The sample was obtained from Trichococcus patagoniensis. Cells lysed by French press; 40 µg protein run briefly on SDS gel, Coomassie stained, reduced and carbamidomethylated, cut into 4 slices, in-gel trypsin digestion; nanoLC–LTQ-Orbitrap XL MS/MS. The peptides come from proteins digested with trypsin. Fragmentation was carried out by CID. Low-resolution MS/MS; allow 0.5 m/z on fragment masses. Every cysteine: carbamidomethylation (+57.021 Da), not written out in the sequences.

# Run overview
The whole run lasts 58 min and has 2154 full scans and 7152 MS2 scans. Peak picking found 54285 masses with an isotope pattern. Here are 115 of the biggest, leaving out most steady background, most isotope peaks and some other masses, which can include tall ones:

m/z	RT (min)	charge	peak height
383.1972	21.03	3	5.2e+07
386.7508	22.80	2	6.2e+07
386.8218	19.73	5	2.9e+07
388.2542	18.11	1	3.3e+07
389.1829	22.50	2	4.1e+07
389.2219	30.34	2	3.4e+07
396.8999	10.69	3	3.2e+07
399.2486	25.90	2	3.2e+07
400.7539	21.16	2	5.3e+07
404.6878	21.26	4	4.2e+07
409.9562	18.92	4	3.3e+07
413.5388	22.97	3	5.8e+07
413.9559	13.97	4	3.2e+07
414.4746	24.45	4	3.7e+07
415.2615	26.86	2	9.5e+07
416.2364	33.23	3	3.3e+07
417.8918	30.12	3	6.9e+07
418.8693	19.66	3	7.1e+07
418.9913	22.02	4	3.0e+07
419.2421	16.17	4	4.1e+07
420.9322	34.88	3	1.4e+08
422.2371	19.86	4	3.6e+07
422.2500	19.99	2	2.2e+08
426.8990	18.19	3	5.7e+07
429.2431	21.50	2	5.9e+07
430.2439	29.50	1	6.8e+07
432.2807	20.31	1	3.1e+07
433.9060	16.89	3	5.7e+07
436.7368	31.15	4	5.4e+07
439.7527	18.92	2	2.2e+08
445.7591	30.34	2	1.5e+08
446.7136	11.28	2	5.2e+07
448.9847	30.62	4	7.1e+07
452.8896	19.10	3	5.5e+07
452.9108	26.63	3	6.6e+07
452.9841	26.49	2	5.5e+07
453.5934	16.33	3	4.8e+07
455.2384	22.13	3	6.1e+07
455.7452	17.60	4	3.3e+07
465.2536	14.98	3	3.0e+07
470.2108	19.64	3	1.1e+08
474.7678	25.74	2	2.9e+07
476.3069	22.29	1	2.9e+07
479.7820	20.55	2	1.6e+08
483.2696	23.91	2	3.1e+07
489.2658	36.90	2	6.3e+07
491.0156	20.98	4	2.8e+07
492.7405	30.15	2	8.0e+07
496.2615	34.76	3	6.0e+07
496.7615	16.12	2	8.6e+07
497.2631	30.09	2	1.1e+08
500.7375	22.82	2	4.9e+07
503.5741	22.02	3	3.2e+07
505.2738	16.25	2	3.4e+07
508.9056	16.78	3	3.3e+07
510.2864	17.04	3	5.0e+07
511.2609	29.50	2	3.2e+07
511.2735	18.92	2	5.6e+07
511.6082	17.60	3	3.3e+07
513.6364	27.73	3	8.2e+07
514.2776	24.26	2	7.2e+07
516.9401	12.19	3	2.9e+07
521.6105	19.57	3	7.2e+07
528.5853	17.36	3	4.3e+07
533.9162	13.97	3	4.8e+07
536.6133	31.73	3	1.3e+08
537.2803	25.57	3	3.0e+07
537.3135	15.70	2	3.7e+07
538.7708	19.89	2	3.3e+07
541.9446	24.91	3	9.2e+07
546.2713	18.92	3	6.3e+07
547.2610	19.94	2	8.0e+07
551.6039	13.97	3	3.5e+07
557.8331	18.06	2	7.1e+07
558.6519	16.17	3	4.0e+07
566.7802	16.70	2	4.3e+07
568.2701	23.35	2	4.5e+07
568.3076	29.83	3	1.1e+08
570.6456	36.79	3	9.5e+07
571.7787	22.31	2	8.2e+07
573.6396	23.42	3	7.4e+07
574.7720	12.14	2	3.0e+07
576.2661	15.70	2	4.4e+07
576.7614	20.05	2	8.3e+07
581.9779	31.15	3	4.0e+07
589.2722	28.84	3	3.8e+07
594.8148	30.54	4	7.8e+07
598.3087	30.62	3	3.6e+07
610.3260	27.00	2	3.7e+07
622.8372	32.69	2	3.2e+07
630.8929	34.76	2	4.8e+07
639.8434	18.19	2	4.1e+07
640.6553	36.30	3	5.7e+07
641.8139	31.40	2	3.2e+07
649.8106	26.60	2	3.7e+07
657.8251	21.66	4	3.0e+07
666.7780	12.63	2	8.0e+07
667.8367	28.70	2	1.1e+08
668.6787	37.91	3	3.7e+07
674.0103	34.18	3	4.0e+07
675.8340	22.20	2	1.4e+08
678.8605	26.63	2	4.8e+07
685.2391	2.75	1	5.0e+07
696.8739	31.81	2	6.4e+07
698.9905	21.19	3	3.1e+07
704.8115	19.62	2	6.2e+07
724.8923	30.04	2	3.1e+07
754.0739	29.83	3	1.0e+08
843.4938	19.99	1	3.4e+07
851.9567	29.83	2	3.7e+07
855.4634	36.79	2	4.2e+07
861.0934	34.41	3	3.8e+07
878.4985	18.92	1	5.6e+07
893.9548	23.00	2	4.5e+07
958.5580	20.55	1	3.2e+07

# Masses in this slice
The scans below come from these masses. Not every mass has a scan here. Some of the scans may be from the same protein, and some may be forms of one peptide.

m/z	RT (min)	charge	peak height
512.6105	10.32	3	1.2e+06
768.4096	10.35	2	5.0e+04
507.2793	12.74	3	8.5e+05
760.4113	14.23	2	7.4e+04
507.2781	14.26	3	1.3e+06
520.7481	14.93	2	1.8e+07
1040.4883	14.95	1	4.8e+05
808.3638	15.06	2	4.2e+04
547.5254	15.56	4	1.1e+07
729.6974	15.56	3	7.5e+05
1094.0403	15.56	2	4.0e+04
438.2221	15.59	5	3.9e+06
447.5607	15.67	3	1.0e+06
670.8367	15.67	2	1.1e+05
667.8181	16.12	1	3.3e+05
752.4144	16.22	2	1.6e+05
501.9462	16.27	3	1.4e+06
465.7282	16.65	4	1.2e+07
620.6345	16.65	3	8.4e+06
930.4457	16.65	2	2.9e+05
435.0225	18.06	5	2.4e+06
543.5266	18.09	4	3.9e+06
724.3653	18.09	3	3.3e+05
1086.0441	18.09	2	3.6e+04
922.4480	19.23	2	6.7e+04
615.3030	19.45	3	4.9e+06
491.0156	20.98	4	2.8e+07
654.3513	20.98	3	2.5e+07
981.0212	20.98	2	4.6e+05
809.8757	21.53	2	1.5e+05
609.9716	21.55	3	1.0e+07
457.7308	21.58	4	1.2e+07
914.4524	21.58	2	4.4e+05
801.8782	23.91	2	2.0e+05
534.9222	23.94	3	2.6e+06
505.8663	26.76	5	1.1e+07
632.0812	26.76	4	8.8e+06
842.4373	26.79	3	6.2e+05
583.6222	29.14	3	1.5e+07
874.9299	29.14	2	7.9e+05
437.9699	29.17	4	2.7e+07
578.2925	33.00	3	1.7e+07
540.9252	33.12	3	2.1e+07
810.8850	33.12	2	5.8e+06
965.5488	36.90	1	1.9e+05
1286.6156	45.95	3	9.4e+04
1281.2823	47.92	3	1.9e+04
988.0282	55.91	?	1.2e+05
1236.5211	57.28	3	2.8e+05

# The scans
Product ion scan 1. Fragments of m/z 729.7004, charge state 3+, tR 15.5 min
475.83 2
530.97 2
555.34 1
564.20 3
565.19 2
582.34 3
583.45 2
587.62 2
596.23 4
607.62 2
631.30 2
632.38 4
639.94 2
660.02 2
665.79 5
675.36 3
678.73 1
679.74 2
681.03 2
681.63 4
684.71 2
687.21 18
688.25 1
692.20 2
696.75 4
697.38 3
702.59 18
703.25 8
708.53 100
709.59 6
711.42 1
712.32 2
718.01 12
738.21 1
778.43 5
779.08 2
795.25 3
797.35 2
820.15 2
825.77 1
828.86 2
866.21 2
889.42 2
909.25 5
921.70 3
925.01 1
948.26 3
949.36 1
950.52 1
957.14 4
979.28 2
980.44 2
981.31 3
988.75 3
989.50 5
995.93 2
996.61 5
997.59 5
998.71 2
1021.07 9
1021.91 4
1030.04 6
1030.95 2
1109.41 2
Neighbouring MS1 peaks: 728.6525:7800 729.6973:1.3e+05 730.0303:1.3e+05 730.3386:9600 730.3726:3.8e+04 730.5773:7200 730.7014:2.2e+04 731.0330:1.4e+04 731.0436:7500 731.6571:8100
Ions assigned: 632.38: y6, 795.25: y7, 1030.04: y18++, 687.21: y18+++, 596.23: b10++, 639.94: b11++, 696.75: b12++, 828.86: b14++, 957.14: b17++, 1021.07: b18++ or y18-H2O++
Putative peptide: KPM(ox)M(ox)TAKEEISNYTGKAQK - 99%
Protein: Aldehyde-alcohol dehydrogenase (C8U37_1337, A0A2T5I843)

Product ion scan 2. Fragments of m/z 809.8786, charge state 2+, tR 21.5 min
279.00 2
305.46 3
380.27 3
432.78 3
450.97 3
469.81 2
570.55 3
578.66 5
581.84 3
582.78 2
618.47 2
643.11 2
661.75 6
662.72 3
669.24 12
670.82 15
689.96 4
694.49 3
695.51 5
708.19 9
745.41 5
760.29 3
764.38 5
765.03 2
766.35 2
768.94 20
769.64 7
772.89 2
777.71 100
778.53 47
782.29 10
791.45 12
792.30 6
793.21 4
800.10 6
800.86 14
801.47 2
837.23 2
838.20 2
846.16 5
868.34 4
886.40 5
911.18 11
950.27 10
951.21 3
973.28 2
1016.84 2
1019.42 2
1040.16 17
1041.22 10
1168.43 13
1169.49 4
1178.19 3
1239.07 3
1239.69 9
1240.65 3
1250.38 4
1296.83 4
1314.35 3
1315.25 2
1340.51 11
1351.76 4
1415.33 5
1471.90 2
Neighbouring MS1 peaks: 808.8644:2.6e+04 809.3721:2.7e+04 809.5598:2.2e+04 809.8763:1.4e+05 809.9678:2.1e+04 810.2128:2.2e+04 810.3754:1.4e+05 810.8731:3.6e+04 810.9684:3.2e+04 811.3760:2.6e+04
Ions assigned: 669.24: y6, 782.29: y7, 911.18: y8, 1040.16: y9, 1168.43: y10, 1340.51: y12, 670.82: y12++, 279.00: b2, 450.97: b4, 708.19: b6, 837.23: b7, 950.27: b8, 1314.35: b11, 1415.33: b12, 1019.42: b9-H2O, 800.86: prec-H2O++, 951.21: b8 M+1, 1041.22: y9 M+1, 1169.49: y10 M+1, 1315.25: b11 M+1
Putative peptide: M(ox)MTAKEEISNYTGK - 55%; MM(ox)TAKEEISNYTGK - 40%
The peaks do not settle the modification site.
Protein: Aldehyde-alcohol dehydrogenase (C8U37_1337, A0A2T5I843)

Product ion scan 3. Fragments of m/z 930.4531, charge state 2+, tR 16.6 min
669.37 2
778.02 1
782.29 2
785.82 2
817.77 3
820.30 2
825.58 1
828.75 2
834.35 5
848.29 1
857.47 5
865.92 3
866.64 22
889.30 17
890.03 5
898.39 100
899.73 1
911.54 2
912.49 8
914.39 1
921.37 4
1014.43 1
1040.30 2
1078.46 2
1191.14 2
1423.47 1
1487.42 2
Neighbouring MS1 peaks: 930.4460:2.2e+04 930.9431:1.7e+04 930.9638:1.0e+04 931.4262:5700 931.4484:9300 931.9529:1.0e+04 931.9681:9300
Ions assigned: 782.29: y7, 911.54: y8, 817.77: y14++, 866.64: y15++, 820.30: b7, 1078.46: b9
Putative peptide: KPM(ox)M(ox)TAKEEISNYTGK - 99%
Protein: Aldehyde-alcohol dehydrogenase (C8U37_1337, A0A2T5I843)

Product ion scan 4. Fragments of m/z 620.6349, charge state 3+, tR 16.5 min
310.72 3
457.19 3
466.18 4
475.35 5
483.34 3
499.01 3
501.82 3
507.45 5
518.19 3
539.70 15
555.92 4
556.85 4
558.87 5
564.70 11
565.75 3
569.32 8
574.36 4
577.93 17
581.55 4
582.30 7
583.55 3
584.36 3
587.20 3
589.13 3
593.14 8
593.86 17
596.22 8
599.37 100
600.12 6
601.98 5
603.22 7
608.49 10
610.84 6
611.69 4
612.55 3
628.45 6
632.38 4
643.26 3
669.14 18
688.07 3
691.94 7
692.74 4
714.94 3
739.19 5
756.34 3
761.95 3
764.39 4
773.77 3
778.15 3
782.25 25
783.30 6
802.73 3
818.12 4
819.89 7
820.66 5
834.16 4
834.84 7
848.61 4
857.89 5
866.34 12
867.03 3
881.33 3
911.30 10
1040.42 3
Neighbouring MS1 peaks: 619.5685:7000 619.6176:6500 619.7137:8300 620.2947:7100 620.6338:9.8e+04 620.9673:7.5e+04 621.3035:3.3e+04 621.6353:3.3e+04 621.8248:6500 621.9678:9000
Same neutral mass as scan 3, at another charge and at about the same time. Recurring here: that scan's y7, y8 and y15++.
Ions assigned: 582.30: y5, 669.14: y6, 782.25: y7, 911.30: y8, 1040.42: y9, 866.34: y15++, 577.93: y15+++, 539.70: b9++, 783.30: y7 M+1
Putative peptide: KPM(ox)M(ox)TAKEEISNYTGK - 99%
Protein: Aldehyde-alcohol dehydrogenase (C8U37_1337, A0A2T5I843)

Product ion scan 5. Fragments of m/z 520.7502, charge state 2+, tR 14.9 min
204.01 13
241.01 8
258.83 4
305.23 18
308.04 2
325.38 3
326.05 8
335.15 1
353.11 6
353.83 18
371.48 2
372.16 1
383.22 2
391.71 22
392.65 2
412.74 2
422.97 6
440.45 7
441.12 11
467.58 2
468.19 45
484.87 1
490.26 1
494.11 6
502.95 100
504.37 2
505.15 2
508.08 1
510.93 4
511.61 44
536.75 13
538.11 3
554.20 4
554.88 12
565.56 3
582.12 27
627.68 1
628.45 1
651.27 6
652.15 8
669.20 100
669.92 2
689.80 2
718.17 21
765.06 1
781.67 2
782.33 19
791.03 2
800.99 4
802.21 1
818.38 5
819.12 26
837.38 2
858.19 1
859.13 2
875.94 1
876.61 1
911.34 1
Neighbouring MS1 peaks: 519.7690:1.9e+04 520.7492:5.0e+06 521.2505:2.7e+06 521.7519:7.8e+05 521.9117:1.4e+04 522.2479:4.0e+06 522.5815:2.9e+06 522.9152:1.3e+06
Against scan 4, the neutral mass is about 819.40 Da lighter. Shared peaks include that scan's y5, y6 and y7.
Ions assigned: 204.01: y2, 305.23: y3, 468.19: y4, 582.12: y5, 669.20: y6, 782.33: y7, 391.71: y7++, 651.27: y6-H2O, 652.15: y6-NH3, 326.05: y6-H2O++, 241.01: b2-H2O, 441.12: b4-H2O, 718.17: b6-H2O, 511.61: prec-H2O++
Putative peptide: EEISNYTGK - 99%
Protein: Aldehyde-alcohol dehydrogenase (C8U37_1337, A0A2T5I843)

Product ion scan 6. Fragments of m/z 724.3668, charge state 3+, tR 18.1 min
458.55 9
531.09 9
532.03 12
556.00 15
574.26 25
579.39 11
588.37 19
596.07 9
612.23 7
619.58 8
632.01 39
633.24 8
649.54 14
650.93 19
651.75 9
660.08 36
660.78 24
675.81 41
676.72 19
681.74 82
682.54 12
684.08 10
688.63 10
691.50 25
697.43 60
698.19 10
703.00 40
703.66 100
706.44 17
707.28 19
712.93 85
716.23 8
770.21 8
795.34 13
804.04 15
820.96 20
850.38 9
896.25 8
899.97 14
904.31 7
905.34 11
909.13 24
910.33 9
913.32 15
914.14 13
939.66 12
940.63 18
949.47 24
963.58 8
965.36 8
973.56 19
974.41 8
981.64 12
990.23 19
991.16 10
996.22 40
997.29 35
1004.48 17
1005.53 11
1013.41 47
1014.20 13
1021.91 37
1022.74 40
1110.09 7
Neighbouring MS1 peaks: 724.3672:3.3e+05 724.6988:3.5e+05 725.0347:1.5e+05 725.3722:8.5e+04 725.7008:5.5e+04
Compared with scan 1, the neutral mass is about 16.00 Da lighter. Recurring here: scan 1's y6 and y7. Shifted by that mass, divided by the ion's charge: scan 1's b10++ to 588.37, b12++ to 688.63, b14++ to 820.96, y18++ to 1021.91, y18+++ to 681.74.
Ions assigned: 531.09: y5, 632.01: y6, 795.34: y7, 909.13: y8, 996.22: y9, 619.58: y11++, 684.08: y12++, 899.97: y16++, 973.56: y17++, 1021.91: y18++, 681.74: y18+++, 804.04: b7, 588.37: b10++, 688.63: b12++, 770.21: b13++, 820.96: b14++, 913.32: b16++, 904.31: b16-H2O++
Putative peptide: KPM(ox)MTAKEEISNYTGKAQK - 85%; KPMM(ox)TAKEEISNYTGKAQK - 15%
The peaks do not settle the modification site.
Protein: Aldehyde-alcohol dehydrogenase (C8U37_1337, A0A2T5I843)

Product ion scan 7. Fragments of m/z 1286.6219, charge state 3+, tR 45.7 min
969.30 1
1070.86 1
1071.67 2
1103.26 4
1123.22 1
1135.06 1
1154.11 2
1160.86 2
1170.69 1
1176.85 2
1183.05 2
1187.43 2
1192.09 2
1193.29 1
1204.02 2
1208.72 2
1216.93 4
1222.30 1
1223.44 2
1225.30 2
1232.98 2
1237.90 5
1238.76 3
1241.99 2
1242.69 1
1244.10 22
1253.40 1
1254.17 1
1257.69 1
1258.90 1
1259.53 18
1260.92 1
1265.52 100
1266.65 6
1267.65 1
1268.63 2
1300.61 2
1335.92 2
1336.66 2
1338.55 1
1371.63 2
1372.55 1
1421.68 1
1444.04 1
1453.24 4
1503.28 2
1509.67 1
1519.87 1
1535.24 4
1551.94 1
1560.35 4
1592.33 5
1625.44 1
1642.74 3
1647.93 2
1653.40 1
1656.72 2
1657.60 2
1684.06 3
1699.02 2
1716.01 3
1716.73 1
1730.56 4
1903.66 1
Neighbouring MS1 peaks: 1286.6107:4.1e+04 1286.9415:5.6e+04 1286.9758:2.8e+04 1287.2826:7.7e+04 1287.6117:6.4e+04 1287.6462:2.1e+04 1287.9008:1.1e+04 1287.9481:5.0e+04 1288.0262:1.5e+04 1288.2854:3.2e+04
Ions assigned: 1187.43: y10, 1103.26: y19++, 1160.86: y20++, 1453.24: y25++, 1592.33: y27++, 1656.72: y28++, 1730.56: y29++, 1208.72: b20++, 1244.10: b21++, 1716.01: b29++, 1265.52: y22-H2O++ or y22-NH3++
Putative peptide: ALTLFEDYTQEQVDHIVHEM(ox)ALAAMEQHM(diox)PLAK - 20%; ALTLFEDYTQEQVDHIVHEM(ox)ALAAM(diox)EQHMPLAK - 15%
The peaks do not settle the modification site.
Protein: Aldehyde-alcohol dehydrogenase (C8U37_1337, A0A2T5I843), if the peptide is right

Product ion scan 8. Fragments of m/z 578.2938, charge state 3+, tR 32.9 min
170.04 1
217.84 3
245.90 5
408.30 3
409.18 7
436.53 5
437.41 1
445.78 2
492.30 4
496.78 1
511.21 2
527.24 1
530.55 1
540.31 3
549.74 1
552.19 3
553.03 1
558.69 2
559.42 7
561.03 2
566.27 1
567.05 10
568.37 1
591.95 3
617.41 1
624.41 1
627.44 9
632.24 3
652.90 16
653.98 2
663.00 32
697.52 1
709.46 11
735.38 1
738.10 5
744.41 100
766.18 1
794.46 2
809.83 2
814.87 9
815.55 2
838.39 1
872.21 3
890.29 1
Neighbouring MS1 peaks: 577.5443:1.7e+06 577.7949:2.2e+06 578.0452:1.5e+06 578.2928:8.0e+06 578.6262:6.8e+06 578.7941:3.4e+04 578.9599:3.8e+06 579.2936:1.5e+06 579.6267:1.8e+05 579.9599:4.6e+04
Ions assigned: 591.95: y9++, 627.44: y10++, 663.00: y11++, 744.41: y12++, 409.18: b3, 794.46: b7
Putative peptide: NMYAAENIWHSIRK - 99%
Protein: Aldehyde-alcohol dehydrogenase (C8U37_1337, A0A2T5I843)

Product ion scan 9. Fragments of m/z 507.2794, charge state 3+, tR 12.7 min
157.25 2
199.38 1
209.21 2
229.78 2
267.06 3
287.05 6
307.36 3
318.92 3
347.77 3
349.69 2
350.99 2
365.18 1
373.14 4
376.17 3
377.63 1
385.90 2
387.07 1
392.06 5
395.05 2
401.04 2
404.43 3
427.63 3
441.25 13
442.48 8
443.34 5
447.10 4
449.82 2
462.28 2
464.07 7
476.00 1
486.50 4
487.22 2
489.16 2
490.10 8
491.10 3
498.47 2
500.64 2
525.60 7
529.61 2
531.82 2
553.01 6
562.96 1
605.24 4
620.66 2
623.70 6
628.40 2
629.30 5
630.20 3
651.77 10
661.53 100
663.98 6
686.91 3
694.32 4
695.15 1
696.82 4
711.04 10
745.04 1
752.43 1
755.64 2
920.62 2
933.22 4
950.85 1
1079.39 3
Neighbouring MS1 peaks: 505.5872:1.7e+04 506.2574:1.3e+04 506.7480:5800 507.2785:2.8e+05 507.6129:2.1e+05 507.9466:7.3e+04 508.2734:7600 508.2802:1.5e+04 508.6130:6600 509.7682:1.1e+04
Ions assigned: 694.32: y6, 347.77: y6++, 661.53: y11++, 711.04: y12++, 441.25: b4, 651.77: b11++, 695.15: y6 M+1
Putative peptide: VVLEEKKPM(ox)MTAK - 65%; VVLEEKKPMM(ox)TAK - 30%
The peaks do not settle the modification site.
Protein: Aldehyde-alcohol dehydrogenase (C8U37_1337, A0A2T5I843)

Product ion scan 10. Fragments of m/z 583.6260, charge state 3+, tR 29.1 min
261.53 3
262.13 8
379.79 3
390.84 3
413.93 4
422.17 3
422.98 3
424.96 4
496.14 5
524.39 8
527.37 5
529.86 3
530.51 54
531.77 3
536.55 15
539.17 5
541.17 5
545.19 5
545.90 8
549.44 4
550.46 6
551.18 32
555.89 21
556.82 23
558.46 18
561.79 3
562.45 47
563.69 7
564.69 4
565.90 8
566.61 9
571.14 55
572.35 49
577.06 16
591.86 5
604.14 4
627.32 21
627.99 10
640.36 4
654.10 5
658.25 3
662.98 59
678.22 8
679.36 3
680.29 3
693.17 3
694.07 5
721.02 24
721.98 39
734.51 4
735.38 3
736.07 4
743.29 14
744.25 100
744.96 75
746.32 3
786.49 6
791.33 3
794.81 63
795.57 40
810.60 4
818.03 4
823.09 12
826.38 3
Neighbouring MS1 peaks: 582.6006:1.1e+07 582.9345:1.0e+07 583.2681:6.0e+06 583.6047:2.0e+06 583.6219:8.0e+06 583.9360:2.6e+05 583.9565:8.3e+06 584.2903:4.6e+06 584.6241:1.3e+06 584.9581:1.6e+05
Against scan 8, the neutral mass is about 16.00 Da heavier. The peaks in common include that scan's y9++, y10++, y11++ and y12++.
Ions assigned: 640.36: y5, 826.38: y6, 527.37: y8++, 591.86: y9++, 627.32: y10++, 662.98: y11++, 744.25: y12++, 818.03: y13++, 545.90: y13+++, 262.13: b2, 496.14: b4, 678.22: b6-H2O, 679.36: b6-H2O M+1
Putative peptide: NM(ox)YAAENIWHSIRK - 99%
Protein: Aldehyde-alcohol dehydrogenase (C8U37_1337, A0A2T5I843)

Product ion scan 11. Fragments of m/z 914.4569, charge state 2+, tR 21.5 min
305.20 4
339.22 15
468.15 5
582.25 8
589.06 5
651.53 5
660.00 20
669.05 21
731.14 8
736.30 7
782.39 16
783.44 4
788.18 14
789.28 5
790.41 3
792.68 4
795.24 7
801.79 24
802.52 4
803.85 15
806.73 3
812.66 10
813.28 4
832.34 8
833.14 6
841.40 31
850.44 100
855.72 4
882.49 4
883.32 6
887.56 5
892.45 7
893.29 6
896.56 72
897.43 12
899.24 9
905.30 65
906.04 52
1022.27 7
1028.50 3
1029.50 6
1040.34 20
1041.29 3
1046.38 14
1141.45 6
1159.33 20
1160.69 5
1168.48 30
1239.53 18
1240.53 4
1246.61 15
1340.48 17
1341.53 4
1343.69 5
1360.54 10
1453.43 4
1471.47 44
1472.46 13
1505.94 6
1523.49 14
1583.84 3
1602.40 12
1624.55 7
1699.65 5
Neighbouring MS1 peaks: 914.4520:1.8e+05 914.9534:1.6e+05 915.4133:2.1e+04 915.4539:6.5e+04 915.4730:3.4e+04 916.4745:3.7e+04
Compared with scan 4, this peptide measures about 31.98 Da lighter. The peaks in common include scan 4's y5, y6, y7 and y9. Moved by the same mass, divided by the ion's charge: scan 4's y15++ to 850.44.
Ions assigned: 305.20: y3, 468.15: y4, 582.25: y5, 669.05: y6, 782.39: y7, 1040.34: y9, 1168.48: y10, 1239.53: y11, 1340.48: y12, 1471.47: y13, 736.30: y13++, 1602.40: y14, 801.79: y14++, 1699.65: y15, 850.44: y15++, 589.06: b5, 660.00: b6, 788.18: b7, 1046.38: b9, 1159.33: b10, 1246.61: b11, 1360.54: b12, 1523.49: b13, 1624.55: b14, 812.66: b14++, 1022.27: y9-H2O, 1453.43: y13-H2O, 339.22: b3-H2O, 899.24: b8-H2O, 1141.45: b10-H2O, 803.85: b14-H2O++, 841.40: b15++ or y15-H2O++, 905.30: prec-H2O++, 783.44: y7 M+1, 789.28: b7 M+1, 1041.29: y9 M+1, 1240.53: y11 M+1, 1341.53: y12 M+1, 1472.46: y13 M+1
Putative peptide: KPMMTAKEEISNYTGK - 99%
Protein: Aldehyde-alcohol dehydrogenase (C8U37_1337, A0A2T5I843)

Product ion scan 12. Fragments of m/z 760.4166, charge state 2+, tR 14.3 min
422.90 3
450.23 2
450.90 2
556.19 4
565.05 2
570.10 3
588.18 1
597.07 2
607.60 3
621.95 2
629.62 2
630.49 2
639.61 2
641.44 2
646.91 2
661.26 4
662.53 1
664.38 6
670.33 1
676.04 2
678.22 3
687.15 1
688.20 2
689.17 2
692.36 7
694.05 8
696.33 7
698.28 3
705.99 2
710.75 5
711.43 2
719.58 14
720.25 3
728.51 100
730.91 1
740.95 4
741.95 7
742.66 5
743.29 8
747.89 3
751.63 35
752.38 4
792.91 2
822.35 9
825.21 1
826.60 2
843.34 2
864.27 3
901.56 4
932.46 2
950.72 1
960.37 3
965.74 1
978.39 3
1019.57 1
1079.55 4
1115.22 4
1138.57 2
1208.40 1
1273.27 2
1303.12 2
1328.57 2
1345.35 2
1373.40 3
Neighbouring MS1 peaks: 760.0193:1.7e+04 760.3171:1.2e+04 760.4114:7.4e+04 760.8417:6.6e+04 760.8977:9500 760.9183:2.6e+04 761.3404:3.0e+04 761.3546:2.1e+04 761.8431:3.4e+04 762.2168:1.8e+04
Ions assigned: 597.07: y5, 694.05: y6, 822.35: y7, 1079.55: y9, 661.26: y11++, 710.75: y12++, 570.10: b5, 698.28: b6, 1373.40: b12, 751.63: prec-H2O++
Putative peptide: VVLEEKKPM(ox)MTAK - 85%; VVLEEKKPMM(ox)TAK - 10%
The peaks do not settle the modification site.
Protein: Aldehyde-alcohol dehydrogenase (C8U37_1337, A0A2T5I843)

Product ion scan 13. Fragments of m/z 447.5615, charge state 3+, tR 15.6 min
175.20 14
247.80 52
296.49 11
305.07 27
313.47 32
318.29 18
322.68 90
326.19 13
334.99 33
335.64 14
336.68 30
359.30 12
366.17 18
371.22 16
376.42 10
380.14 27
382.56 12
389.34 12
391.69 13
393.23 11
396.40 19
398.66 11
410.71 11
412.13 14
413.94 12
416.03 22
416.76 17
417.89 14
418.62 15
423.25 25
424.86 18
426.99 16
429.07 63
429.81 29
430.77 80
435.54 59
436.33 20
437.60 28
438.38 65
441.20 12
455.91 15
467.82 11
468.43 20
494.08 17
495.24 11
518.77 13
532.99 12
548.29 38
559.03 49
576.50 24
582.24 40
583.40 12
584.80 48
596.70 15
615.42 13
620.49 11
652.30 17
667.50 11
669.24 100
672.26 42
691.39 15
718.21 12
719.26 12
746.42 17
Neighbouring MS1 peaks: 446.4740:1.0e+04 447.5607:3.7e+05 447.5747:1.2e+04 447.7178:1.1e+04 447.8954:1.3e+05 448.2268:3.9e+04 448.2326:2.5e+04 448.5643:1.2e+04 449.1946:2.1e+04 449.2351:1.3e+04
Relative to scan 5, the neutral mass is about 300.18 Da heavier. Recurring here: that scan's y3, y5, y6 and y7++.
Ions assigned: 305.07: y3, 582.24: y5, 669.24: y6, 334.99: y6++, 391.69: y7++, 584.80: y10++, 620.49: y11++, 672.26: b6, 336.68: b6++, 380.14: b7++, 518.77: b9++, 412.13: b4-H2O, 583.40: y5 M+1
Putative peptide: TAKEEISNYTGK - 99%
Protein: Aldehyde-alcohol dehydrogenase (C8U37_1337, A0A2T5I843)

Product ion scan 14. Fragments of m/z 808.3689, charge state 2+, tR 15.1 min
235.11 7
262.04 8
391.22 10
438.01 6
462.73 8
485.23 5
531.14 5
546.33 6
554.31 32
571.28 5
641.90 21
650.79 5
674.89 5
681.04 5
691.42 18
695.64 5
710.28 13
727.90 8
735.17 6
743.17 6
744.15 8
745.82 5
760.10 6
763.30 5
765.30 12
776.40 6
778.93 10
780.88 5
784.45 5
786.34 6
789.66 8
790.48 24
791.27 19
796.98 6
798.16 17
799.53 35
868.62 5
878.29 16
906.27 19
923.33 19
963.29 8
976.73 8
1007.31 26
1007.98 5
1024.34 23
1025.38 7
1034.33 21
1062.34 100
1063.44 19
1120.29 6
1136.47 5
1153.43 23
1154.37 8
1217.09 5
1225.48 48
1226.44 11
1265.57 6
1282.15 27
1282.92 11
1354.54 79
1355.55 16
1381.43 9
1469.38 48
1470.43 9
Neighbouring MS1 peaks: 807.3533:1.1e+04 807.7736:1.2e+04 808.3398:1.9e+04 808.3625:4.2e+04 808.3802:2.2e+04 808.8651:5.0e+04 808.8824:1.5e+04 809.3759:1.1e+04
Ions assigned: 262.04: y2, 391.22: y3, 554.31: y4, 710.28: y6, 923.33: y8, 1024.34: y9, 1153.43: y10, 641.90: y11++, 1381.43: y12, 691.42: y12++, 235.11: b2, 906.27: b8, 963.29: b9, 1062.34: b10, 1225.48: b11, 1354.54: b12, 1469.38: b13, 1007.31: y9-NH3, 1136.47: y10-NH3, 1265.57: y11-NH3, 878.29: a8, 1034.33: a10, 799.53: prec-H2O++, 1025.38: y9 M+1, 1063.44: b10 M+1, 1154.37: y10 M+1, 1226.44: b11 M+1, 1355.55: b12 M+1, 1470.43: b13 M+1
Putative peptide: M(diox)AVEETGRGVYEDK - 75%
Protein: Aldehyde-alcohol dehydrogenase (C8U37_1337, A0A2T5I843), if the peptide is right

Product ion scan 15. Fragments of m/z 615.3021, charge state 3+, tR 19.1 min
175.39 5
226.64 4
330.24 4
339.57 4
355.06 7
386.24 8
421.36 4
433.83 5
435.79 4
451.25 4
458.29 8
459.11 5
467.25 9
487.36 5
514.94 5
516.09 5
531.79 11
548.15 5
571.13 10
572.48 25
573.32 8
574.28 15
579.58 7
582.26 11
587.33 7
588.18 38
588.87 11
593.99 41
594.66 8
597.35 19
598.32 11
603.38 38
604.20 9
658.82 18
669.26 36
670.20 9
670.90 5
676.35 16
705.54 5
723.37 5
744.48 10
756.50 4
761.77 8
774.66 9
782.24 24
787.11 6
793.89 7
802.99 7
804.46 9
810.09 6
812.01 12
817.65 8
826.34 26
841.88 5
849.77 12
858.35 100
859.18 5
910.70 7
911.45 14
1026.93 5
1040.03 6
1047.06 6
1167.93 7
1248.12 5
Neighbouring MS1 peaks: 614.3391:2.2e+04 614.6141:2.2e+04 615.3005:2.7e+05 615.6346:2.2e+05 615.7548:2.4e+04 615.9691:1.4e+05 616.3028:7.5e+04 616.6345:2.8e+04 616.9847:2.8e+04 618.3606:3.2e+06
Compared with scan 4, the neutral mass is about 16.00 Da lighter. The peaks in common include that scan's y5, y6, y7 and y8. Shifted by that mass, divided by the ion's charge: scan 4's b9++ to 531.79, y15++ to 858.35.
Ions assigned: 582.26: y5, 669.26: y6, 782.24: y7, 911.45: y8, 670.90: y12++, 744.48: y13++, 810.09: y14++, 858.35: y15++, 676.35: b6, 804.46: b7, 467.25: b8++, 531.79: b9++, 588.18: b10++, 451.25: y4-NH3, 587.33: b5-H2O, 458.29: b8-H2O++, 812.01: b14-H2O++, 761.77: b13-H2O++ or b13-NH3++, 849.77: b15++ or y15-H2O++, 670.20: y6 M+1
Putative peptide: KPMM(ox)TAKEEISNYTGK - 75%; KPM(ox)MTAKEEISNYTGK - 25%
The peaks do not settle the modification site.
Protein: Aldehyde-alcohol dehydrogenase (C8U37_1337, A0A2T5I843)

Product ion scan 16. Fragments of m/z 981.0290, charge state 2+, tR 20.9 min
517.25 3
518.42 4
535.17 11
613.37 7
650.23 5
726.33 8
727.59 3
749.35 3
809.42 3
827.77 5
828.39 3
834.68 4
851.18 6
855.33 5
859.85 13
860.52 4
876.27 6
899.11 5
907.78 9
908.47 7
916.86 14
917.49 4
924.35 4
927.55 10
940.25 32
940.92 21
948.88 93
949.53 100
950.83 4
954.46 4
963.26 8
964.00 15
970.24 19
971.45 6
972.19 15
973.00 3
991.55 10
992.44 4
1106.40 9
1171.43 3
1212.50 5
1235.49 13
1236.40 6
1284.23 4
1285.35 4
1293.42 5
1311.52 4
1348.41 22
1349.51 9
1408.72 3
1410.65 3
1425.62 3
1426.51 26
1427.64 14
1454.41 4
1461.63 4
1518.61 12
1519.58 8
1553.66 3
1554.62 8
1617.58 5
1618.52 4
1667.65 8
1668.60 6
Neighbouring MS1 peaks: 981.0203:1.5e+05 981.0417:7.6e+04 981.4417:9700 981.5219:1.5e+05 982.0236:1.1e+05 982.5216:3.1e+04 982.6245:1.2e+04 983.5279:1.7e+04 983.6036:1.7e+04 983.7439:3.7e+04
Ions assigned: 535.17: y4, 650.23: y5, 749.35: y6, 991.55: y8, 1106.40: y9, 1235.49: y10, 1348.41: y11, 1461.63: y12, 1518.61: y13, 1617.58: y14, 809.42: y14++, 859.85: y15++, 613.37: b6, 726.33: b7, 855.33: b8, 970.24: b9, 1212.50: b11, 1311.52: b12, 1426.51: b13, 1554.62: b14, 1667.65: b15, 907.78: b16++, 517.25: y4-H2O, 1293.42: b12-H2O, 1408.72: b13-H2O, 972.19: prec-H2O++, 992.44: y8 M+1, 1236.40: y10 M+1, 1349.51: y11 M+1, 1427.64: b13 M+1, 1519.58: y13 M+1, 1618.52: y14 M+1, 1668.60: b15 M+1
Putative peptide: NKTVGIIEDNKVDQIM(ox)K - 99%
Protein: Aldehyde-alcohol dehydrogenase (C8U37_1337, A0A2T5I843)

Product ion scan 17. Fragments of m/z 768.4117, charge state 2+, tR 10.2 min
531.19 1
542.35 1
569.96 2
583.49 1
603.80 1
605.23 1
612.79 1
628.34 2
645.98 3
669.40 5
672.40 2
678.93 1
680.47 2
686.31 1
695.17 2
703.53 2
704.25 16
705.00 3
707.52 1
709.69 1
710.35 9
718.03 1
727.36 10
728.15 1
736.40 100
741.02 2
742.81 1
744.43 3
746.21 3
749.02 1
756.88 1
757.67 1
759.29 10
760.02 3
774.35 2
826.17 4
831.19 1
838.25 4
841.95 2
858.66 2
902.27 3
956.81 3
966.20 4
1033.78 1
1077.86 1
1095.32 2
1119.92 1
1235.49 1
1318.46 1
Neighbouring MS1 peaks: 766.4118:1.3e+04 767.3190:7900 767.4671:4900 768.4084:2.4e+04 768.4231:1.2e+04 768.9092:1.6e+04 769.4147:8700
Compared with scan 12, this peptide measures about 15.99 Da heavier. Shifted by that mass, divided by the ion's charge: scan 12's y7 to 838.25, y9 to 1095.32, y11++ to 669.40.
Ions assigned: 838.25: y7, 966.20: y8, 1095.32: y9, 669.40: y11++, 826.17: b7, 695.17: b12++, 759.29: prec-H2O++
Putative peptide: VVLEEKKPM(ox)M(ox)TAK - 99%
Protein: Aldehyde-alcohol dehydrogenase (C8U37_1337, A0A2T5I843)

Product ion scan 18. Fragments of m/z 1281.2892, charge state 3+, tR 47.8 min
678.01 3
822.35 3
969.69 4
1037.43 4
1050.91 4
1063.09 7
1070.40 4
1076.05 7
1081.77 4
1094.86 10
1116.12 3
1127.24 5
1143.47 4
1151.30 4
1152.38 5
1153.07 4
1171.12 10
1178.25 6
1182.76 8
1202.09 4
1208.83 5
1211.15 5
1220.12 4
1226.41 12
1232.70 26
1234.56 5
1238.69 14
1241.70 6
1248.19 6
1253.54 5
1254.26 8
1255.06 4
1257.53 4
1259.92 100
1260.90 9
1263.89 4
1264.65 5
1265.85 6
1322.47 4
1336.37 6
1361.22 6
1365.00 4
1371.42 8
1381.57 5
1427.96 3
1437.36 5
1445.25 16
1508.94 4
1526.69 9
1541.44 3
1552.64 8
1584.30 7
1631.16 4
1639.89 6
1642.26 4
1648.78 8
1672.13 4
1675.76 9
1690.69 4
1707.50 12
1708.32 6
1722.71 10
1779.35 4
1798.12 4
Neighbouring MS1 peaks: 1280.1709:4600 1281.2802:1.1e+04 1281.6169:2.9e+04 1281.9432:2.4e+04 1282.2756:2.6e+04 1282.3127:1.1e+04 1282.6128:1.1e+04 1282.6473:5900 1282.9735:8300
Ions assigned: 1094.86: y19++, 1202.09: y21++, 1445.25: y25++, 1526.69: y26++, 1584.30: y27++, 1648.78: y28++, 1722.71: y29++, 1182.76: b10, 1336.37: b23++, 1371.42: b24++, 1437.36: b25++, 1707.50: b29++, 1232.70: b32+++
Putative peptide: ALTLFEDYTQEQVDHIVHEM(ox)ALAAMEQHM(ox)PLAK - 40%; ALTLFEDYTQEQVDHIVHEM(ox)ALAAM(ox)EQHMPLAK - 35%; ALTLFEDYTQEQVDHIVHEMALAAM(ox)EQHM(ox)PLAK - 20%
The peaks do not settle the modification site.
Protein: Aldehyde-alcohol dehydrogenase (C8U37_1337, A0A2T5I843)

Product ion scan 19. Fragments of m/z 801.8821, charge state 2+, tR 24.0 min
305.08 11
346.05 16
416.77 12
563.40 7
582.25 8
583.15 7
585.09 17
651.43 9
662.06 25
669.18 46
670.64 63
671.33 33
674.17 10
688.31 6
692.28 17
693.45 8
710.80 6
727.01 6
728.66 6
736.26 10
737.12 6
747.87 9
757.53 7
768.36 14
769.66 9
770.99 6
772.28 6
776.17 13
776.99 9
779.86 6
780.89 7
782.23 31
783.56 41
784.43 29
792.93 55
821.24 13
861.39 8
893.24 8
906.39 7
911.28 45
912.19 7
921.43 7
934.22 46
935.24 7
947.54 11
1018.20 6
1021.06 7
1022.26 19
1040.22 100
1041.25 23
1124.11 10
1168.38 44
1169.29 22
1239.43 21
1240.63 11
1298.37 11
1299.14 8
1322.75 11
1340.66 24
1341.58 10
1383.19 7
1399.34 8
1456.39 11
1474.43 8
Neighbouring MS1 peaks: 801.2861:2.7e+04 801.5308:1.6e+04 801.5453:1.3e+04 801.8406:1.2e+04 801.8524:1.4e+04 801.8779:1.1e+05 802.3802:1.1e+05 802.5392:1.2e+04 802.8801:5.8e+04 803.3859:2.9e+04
Relative to scan 11, the neutral mass is about 225.15 Da lighter. Recurring here: that scan's y5, y6, y7, y9, y10, y11, y12 and y13++. Moved by the same mass: that scan's b9 to 821.24 (b7 here), b10 to 934.22 (b8 here), b13 to 1298.37 (b11 here), b14 to 1399.34 (b12 here).
Ions assigned: 305.08: y3, 582.25: y5, 669.18: y6, 782.23: y7, 911.28: y8, 1040.22: y9, 1168.38: y10, 1239.43: y11, 1340.66: y12, 670.64: y12++, 736.26: y13++, 692.28: b6, 821.24: b7, 934.22: b8, 1298.37: b11, 1399.34: b12, 1456.39: b13, 728.66: b13++, 893.24: y8-H2O, 1022.26: y9-H2O, 346.05: b3-H2O, 674.17: b6-H2O, 792.93: prec-H2O++, 693.45: b6 M+1, 912.19: y8 M+1, 935.24: b8 M+1, 1041.25: y9 M+1, 1169.29: y10 M+1, 1341.58: y12 M+1
Putative peptide: MMTAKEEISNYTGK - 99%
Protein: Aldehyde-alcohol dehydrogenase (C8U37_1337, A0A2T5I843)

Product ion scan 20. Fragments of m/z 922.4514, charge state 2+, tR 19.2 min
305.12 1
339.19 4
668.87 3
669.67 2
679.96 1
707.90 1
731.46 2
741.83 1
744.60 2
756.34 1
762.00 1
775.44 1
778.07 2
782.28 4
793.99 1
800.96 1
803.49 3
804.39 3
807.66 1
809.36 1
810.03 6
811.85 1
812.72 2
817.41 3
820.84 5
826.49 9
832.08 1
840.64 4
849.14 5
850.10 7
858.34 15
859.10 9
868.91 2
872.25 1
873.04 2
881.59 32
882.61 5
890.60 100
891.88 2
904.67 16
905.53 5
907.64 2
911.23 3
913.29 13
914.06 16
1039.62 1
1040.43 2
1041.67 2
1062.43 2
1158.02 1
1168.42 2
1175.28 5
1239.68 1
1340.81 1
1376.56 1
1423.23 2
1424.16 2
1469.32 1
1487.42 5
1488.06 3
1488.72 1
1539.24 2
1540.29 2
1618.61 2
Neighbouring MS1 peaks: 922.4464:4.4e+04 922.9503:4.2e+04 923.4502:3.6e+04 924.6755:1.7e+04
Compared with scan 4, the neutral mass is about 15.99 Da lighter. Recurring here: that scan's y7 and y8. Moved by the same mass, divided by the ion's charge: scan 4's y15++ to 858.34.
Ions assigned: 782.28: y7, 911.23: y8, 1487.42: y13, 810.03: y14++, 858.34: y15++, 1062.43: b9, 1175.28: b10, 820.84: b14++, 339.19: b3-H2O, 913.29: prec-H2O++, 914.06: prec-NH3++
Putative peptide: KPMM(ox)TAKEEISNYTGK - 90%; KPM(ox)MTAKEEISNYTGK - 5%
The peaks do not settle the modification site.
Protein: Aldehyde-alcohol dehydrogenase (C8U37_1337, A0A2T5I843)

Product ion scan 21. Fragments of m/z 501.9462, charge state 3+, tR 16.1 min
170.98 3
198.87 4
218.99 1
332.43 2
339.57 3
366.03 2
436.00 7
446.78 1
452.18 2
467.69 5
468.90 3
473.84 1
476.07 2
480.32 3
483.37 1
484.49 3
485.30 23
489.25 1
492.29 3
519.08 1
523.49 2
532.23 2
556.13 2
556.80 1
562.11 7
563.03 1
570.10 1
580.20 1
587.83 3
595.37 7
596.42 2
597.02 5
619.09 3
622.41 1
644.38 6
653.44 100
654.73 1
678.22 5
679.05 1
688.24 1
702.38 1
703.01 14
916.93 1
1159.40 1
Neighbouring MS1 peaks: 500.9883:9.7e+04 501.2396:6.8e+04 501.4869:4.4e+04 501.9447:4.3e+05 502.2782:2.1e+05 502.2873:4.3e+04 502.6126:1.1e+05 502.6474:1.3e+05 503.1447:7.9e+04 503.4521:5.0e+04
Compared with scan 12, this peptide measures about 16.00 Da lighter. Shifted by that mass, divided by the ion's charge: scan 12's y6 to 678.22, y11++ to 653.44, y12++ to 703.01.
Ions assigned: 678.22: y6, 339.57: y6++, 467.69: y8++, 532.23: y9++, 597.02: y10++, 653.44: y11++, 436.00: y11+++, 703.01: y12++, 523.49: y9-H2O++, 587.83: y10-H2O++, 679.05: y6 M+1
Putative peptide: VVLEEKKPMMTAK - 99%
Protein: Aldehyde-alcohol dehydrogenase (C8U37_1337, A0A2T5I843)

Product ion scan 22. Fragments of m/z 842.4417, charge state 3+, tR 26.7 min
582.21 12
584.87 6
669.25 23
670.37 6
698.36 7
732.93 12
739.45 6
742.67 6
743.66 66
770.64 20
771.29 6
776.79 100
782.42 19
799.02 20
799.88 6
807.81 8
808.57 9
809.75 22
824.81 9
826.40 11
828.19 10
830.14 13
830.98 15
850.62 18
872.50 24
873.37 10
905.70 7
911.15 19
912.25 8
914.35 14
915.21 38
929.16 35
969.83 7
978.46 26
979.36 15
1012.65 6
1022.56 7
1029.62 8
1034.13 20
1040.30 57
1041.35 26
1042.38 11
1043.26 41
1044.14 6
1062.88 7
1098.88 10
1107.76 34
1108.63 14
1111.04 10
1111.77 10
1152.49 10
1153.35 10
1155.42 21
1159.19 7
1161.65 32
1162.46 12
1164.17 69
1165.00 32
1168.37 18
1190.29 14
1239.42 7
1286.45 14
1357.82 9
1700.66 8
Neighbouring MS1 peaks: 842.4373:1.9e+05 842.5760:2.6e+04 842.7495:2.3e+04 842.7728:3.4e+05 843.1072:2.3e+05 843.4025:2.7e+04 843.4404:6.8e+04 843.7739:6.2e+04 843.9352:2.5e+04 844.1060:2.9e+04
Compared with scan 11, this peptide measures about 697.40 Da heavier. The peaks in common include scan 11's y5, y6, y7, y9, y10, y11 and y15++. Shifted by that mass, divided by the ion's charge: scan 11's b5 to 1286.45 (b11 here), b14++ to 1161.65 (b20++ here).
Ions assigned: 582.21: y5, 669.25: y6, 782.42: y7, 911.15: y8, 1040.30: y9, 1168.37: y10, 584.87: y10++, 1239.42: y11, 850.62: y15++, 914.35: y16++, 978.46: y17++, 1043.26: y18++, 1107.76: y19++, 1164.17: y20++, 698.36: b6, 826.40: b7, 1286.45: b11, 743.66: b13++, 807.81: b14++, 872.50: b15++, 929.16: b16++, 1029.62: b18++, 1111.04: b19++, 1161.65: b20++, 1190.29: b21++, 799.02: b14-H2O++, 1152.49: b20-H2O++, 670.37: y6 M+1, 912.25: y8 M+1, 1041.35: y9 M+1
Putative peptide: VVLEEKKPMMTAKEEISNYTGK - 99%
Protein: Aldehyde-alcohol dehydrogenase (C8U37_1337, A0A2T5I843)

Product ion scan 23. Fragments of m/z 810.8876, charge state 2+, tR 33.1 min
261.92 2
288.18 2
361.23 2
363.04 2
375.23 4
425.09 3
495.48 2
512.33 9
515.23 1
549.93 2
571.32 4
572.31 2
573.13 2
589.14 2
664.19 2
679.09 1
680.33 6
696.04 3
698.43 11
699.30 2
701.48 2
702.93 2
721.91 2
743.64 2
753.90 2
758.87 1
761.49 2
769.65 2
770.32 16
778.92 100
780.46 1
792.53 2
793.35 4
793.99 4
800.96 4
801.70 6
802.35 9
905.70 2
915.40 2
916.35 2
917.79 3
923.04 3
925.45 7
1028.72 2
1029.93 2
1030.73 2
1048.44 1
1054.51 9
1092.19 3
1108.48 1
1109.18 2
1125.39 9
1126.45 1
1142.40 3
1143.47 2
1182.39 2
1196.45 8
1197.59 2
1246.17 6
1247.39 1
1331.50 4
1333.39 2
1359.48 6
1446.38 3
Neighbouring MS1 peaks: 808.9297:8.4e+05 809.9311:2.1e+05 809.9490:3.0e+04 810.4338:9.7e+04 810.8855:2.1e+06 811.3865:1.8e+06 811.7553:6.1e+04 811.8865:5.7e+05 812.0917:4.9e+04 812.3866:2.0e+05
Relative to scan 10, this peptide measures about 128.10 Da lighter. Recurring here: scan 10's b2. Moved by the same mass, divided by the ion's charge: scan 10's y5 to 512.33 (y4 here), y6 to 698.43 (y5 here), y13++ to 753.90 (y12++ here).
Ions assigned: 288.18: y2, 375.23: y3, 512.33: y4, 698.43: y5, 925.45: y7, 1054.51: y8, 1125.39: y9, 1196.45: y10, 1359.48: y11, 753.90: y12++, 261.92: b2, 425.09: b3, 696.04: b6, 1109.18: b9, 1446.38: b12, 801.70: prec-H2O++, 699.30: y5 M+1, 1126.45: y9 M+1, 1197.59: y10 M+1
Putative peptide: NM(ox)YAAENIWHSIR - 99%
Protein: Aldehyde-alcohol dehydrogenase (C8U37_1337, A0A2T5I843)

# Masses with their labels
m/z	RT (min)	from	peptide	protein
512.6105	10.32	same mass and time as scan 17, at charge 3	VVLEEKKPM(ox)M(ox)TAK	Aldehyde-alcohol dehydrogenase (A0A2T5I843)
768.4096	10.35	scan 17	VVLEEKKPM(ox)M(ox)TAK	Aldehyde-alcohol dehydrogenase (A0A2T5I843)
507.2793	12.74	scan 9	VVLEEKKPM(ox)MTAK (site uncertain)	Aldehyde-alcohol dehydrogenase (A0A2T5I843)
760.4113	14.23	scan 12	VVLEEKKPM(ox)MTAK (site uncertain)	Aldehyde-alcohol dehydrogenase (A0A2T5I843)
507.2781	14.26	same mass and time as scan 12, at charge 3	VVLEEKKPM(ox)MTAK (site uncertain)	Aldehyde-alcohol dehydrogenase (A0A2T5I843)
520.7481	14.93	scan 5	EEISNYTGK	Aldehyde-alcohol dehydrogenase (A0A2T5I843)
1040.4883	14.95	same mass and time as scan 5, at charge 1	EEISNYTGK	Aldehyde-alcohol dehydrogenase (A0A2T5I843)
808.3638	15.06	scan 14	M(diox)AVEETGRGVYEDK (uncertain)	Aldehyde-alcohol dehydrogenase (A0A2T5I843), if the peptide is right
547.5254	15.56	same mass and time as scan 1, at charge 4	KPM(ox)M(ox)TAKEEISNYTGKAQK	Aldehyde-alcohol dehydrogenase (A0A2T5I843)
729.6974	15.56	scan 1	KPM(ox)M(ox)TAKEEISNYTGKAQK	Aldehyde-alcohol dehydrogenase (A0A2T5I843)
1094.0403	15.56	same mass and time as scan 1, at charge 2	KPM(ox)M(ox)TAKEEISNYTGKAQK	Aldehyde-alcohol dehydrogenase (A0A2T5I843)
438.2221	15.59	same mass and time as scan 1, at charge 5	KPM(ox)M(ox)TAKEEISNYTGKAQK	Aldehyde-alcohol dehydrogenase (A0A2T5I843)
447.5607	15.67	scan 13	TAKEEISNYTGK	Aldehyde-alcohol dehydrogenase (A0A2T5I843)
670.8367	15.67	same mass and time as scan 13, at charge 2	TAKEEISNYTGK	Aldehyde-alcohol dehydrogenase (A0A2T5I843)
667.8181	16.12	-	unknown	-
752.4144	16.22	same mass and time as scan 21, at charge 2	VVLEEKKPMMTAK	Aldehyde-alcohol dehydrogenase (A0A2T5I843)
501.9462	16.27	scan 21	VVLEEKKPMMTAK	Aldehyde-alcohol dehydrogenase (A0A2T5I843)
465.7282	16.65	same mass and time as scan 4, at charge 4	KPM(ox)M(ox)TAKEEISNYTGK	Aldehyde-alcohol dehydrogenase (A0A2T5I843)
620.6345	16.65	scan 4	KPM(ox)M(ox)TAKEEISNYTGK	Aldehyde-alcohol dehydrogenase (A0A2T5I843)
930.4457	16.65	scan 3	KPM(ox)M(ox)TAKEEISNYTGK	Aldehyde-alcohol dehydrogenase (A0A2T5I843)
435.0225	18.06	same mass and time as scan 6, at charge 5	KPM(ox)MTAKEEISNYTGKAQK (site uncertain)	Aldehyde-alcohol dehydrogenase (A0A2T5I843)
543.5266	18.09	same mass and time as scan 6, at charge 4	KPM(ox)MTAKEEISNYTGKAQK (site uncertain)	Aldehyde-alcohol dehydrogenase (A0A2T5I843)
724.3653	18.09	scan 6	KPM(ox)MTAKEEISNYTGKAQK (site uncertain)	Aldehyde-alcohol dehydrogenase (A0A2T5I843)
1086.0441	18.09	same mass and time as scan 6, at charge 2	KPM(ox)MTAKEEISNYTGKAQK (site uncertain)	Aldehyde-alcohol dehydrogenase (A0A2T5I843)
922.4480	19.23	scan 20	KPMM(ox)TAKEEISNYTGK (site uncertain)	Aldehyde-alcohol dehydrogenase (A0A2T5I843)
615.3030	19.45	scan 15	KPMM(ox)TAKEEISNYTGK (site uncertain)	Aldehyde-alcohol dehydrogenase (A0A2T5I843)
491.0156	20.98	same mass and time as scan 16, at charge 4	NKTVGIIEDNKVDQIM(ox)K	Aldehyde-alcohol dehydrogenase (A0A2T5I843)
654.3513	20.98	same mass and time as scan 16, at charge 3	NKTVGIIEDNKVDQIM(ox)K	Aldehyde-alcohol dehydrogenase (A0A2T5I843)
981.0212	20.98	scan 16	NKTVGIIEDNKVDQIM(ox)K	Aldehyde-alcohol dehydrogenase (A0A2T5I843)
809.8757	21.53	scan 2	M(ox)MTAKEEISNYTGK (site uncertain)	Aldehyde-alcohol dehydrogenase (A0A2T5I843)
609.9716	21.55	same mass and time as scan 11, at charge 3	KPMMTAKEEISNYTGK	Aldehyde-alcohol dehydrogenase (A0A2T5I843)
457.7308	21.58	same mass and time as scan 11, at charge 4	KPMMTAKEEISNYTGK	Aldehyde-alcohol dehydrogenase (A0A2T5I843)
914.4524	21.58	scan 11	KPMMTAKEEISNYTGK	Aldehyde-alcohol dehydrogenase (A0A2T5I843)
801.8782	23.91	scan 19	MMTAKEEISNYTGK	Aldehyde-alcohol dehydrogenase (A0A2T5I843)
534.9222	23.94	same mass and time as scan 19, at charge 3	MMTAKEEISNYTGK	Aldehyde-alcohol dehydrogenase (A0A2T5I843)
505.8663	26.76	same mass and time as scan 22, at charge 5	VVLEEKKPMMTAKEEISNYTGK	Aldehyde-alcohol dehydrogenase (A0A2T5I843)
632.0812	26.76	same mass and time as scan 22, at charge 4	VVLEEKKPMMTAKEEISNYTGK	Aldehyde-alcohol dehydrogenase (A0A2T5I843)
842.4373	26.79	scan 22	VVLEEKKPMMTAKEEISNYTGK	Aldehyde-alcohol dehydrogenase (A0A2T5I843)
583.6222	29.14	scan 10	NM(ox)YAAENIWHSIRK	Aldehyde-alcohol dehydrogenase (A0A2T5I843)
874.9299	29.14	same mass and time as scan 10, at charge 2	NM(ox)YAAENIWHSIRK	Aldehyde-alcohol dehydrogenase (A0A2T5I843)
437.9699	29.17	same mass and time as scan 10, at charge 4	NM(ox)YAAENIWHSIRK	Aldehyde-alcohol dehydrogenase (A0A2T5I843)
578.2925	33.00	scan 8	NMYAAENIWHSIRK	Aldehyde-alcohol dehydrogenase (A0A2T5I843)
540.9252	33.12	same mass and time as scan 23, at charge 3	NM(ox)YAAENIWHSIR	Aldehyde-alcohol dehydrogenase (A0A2T5I843)
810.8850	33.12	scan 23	NM(ox)YAAENIWHSIR	Aldehyde-alcohol dehydrogenase (A0A2T5I843)
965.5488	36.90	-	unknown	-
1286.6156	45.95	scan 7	ALTLFEDYTQEQVDHIVHEM(ox)ALAAMEQHM(diox)PLAK (only a guess)	Aldehyde-alcohol dehydrogenase (A0A2T5I843), if the peptide is right
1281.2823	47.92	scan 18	ALTLFEDYTQEQVDHIVHEM(ox)ALAAMEQHM(ox)PLAK (site uncertain)	Aldehyde-alcohol dehydrogenase (A0A2T5I843)
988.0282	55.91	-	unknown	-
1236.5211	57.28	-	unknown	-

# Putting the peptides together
- Scans 1, 2, 3, 4, 5, 6, 8, 9, 10, 11, 12, 13, 15, 16, 17, 18, 19, 20, 21, 22 and 23: 11 peptides of Aldehyde-alcohol dehydrogenase (C8U37_1337, A0A2T5I843). These scans cover residues 6-63 and 81-111 of its 867 residues. Scans 7 and 14 may belong here too.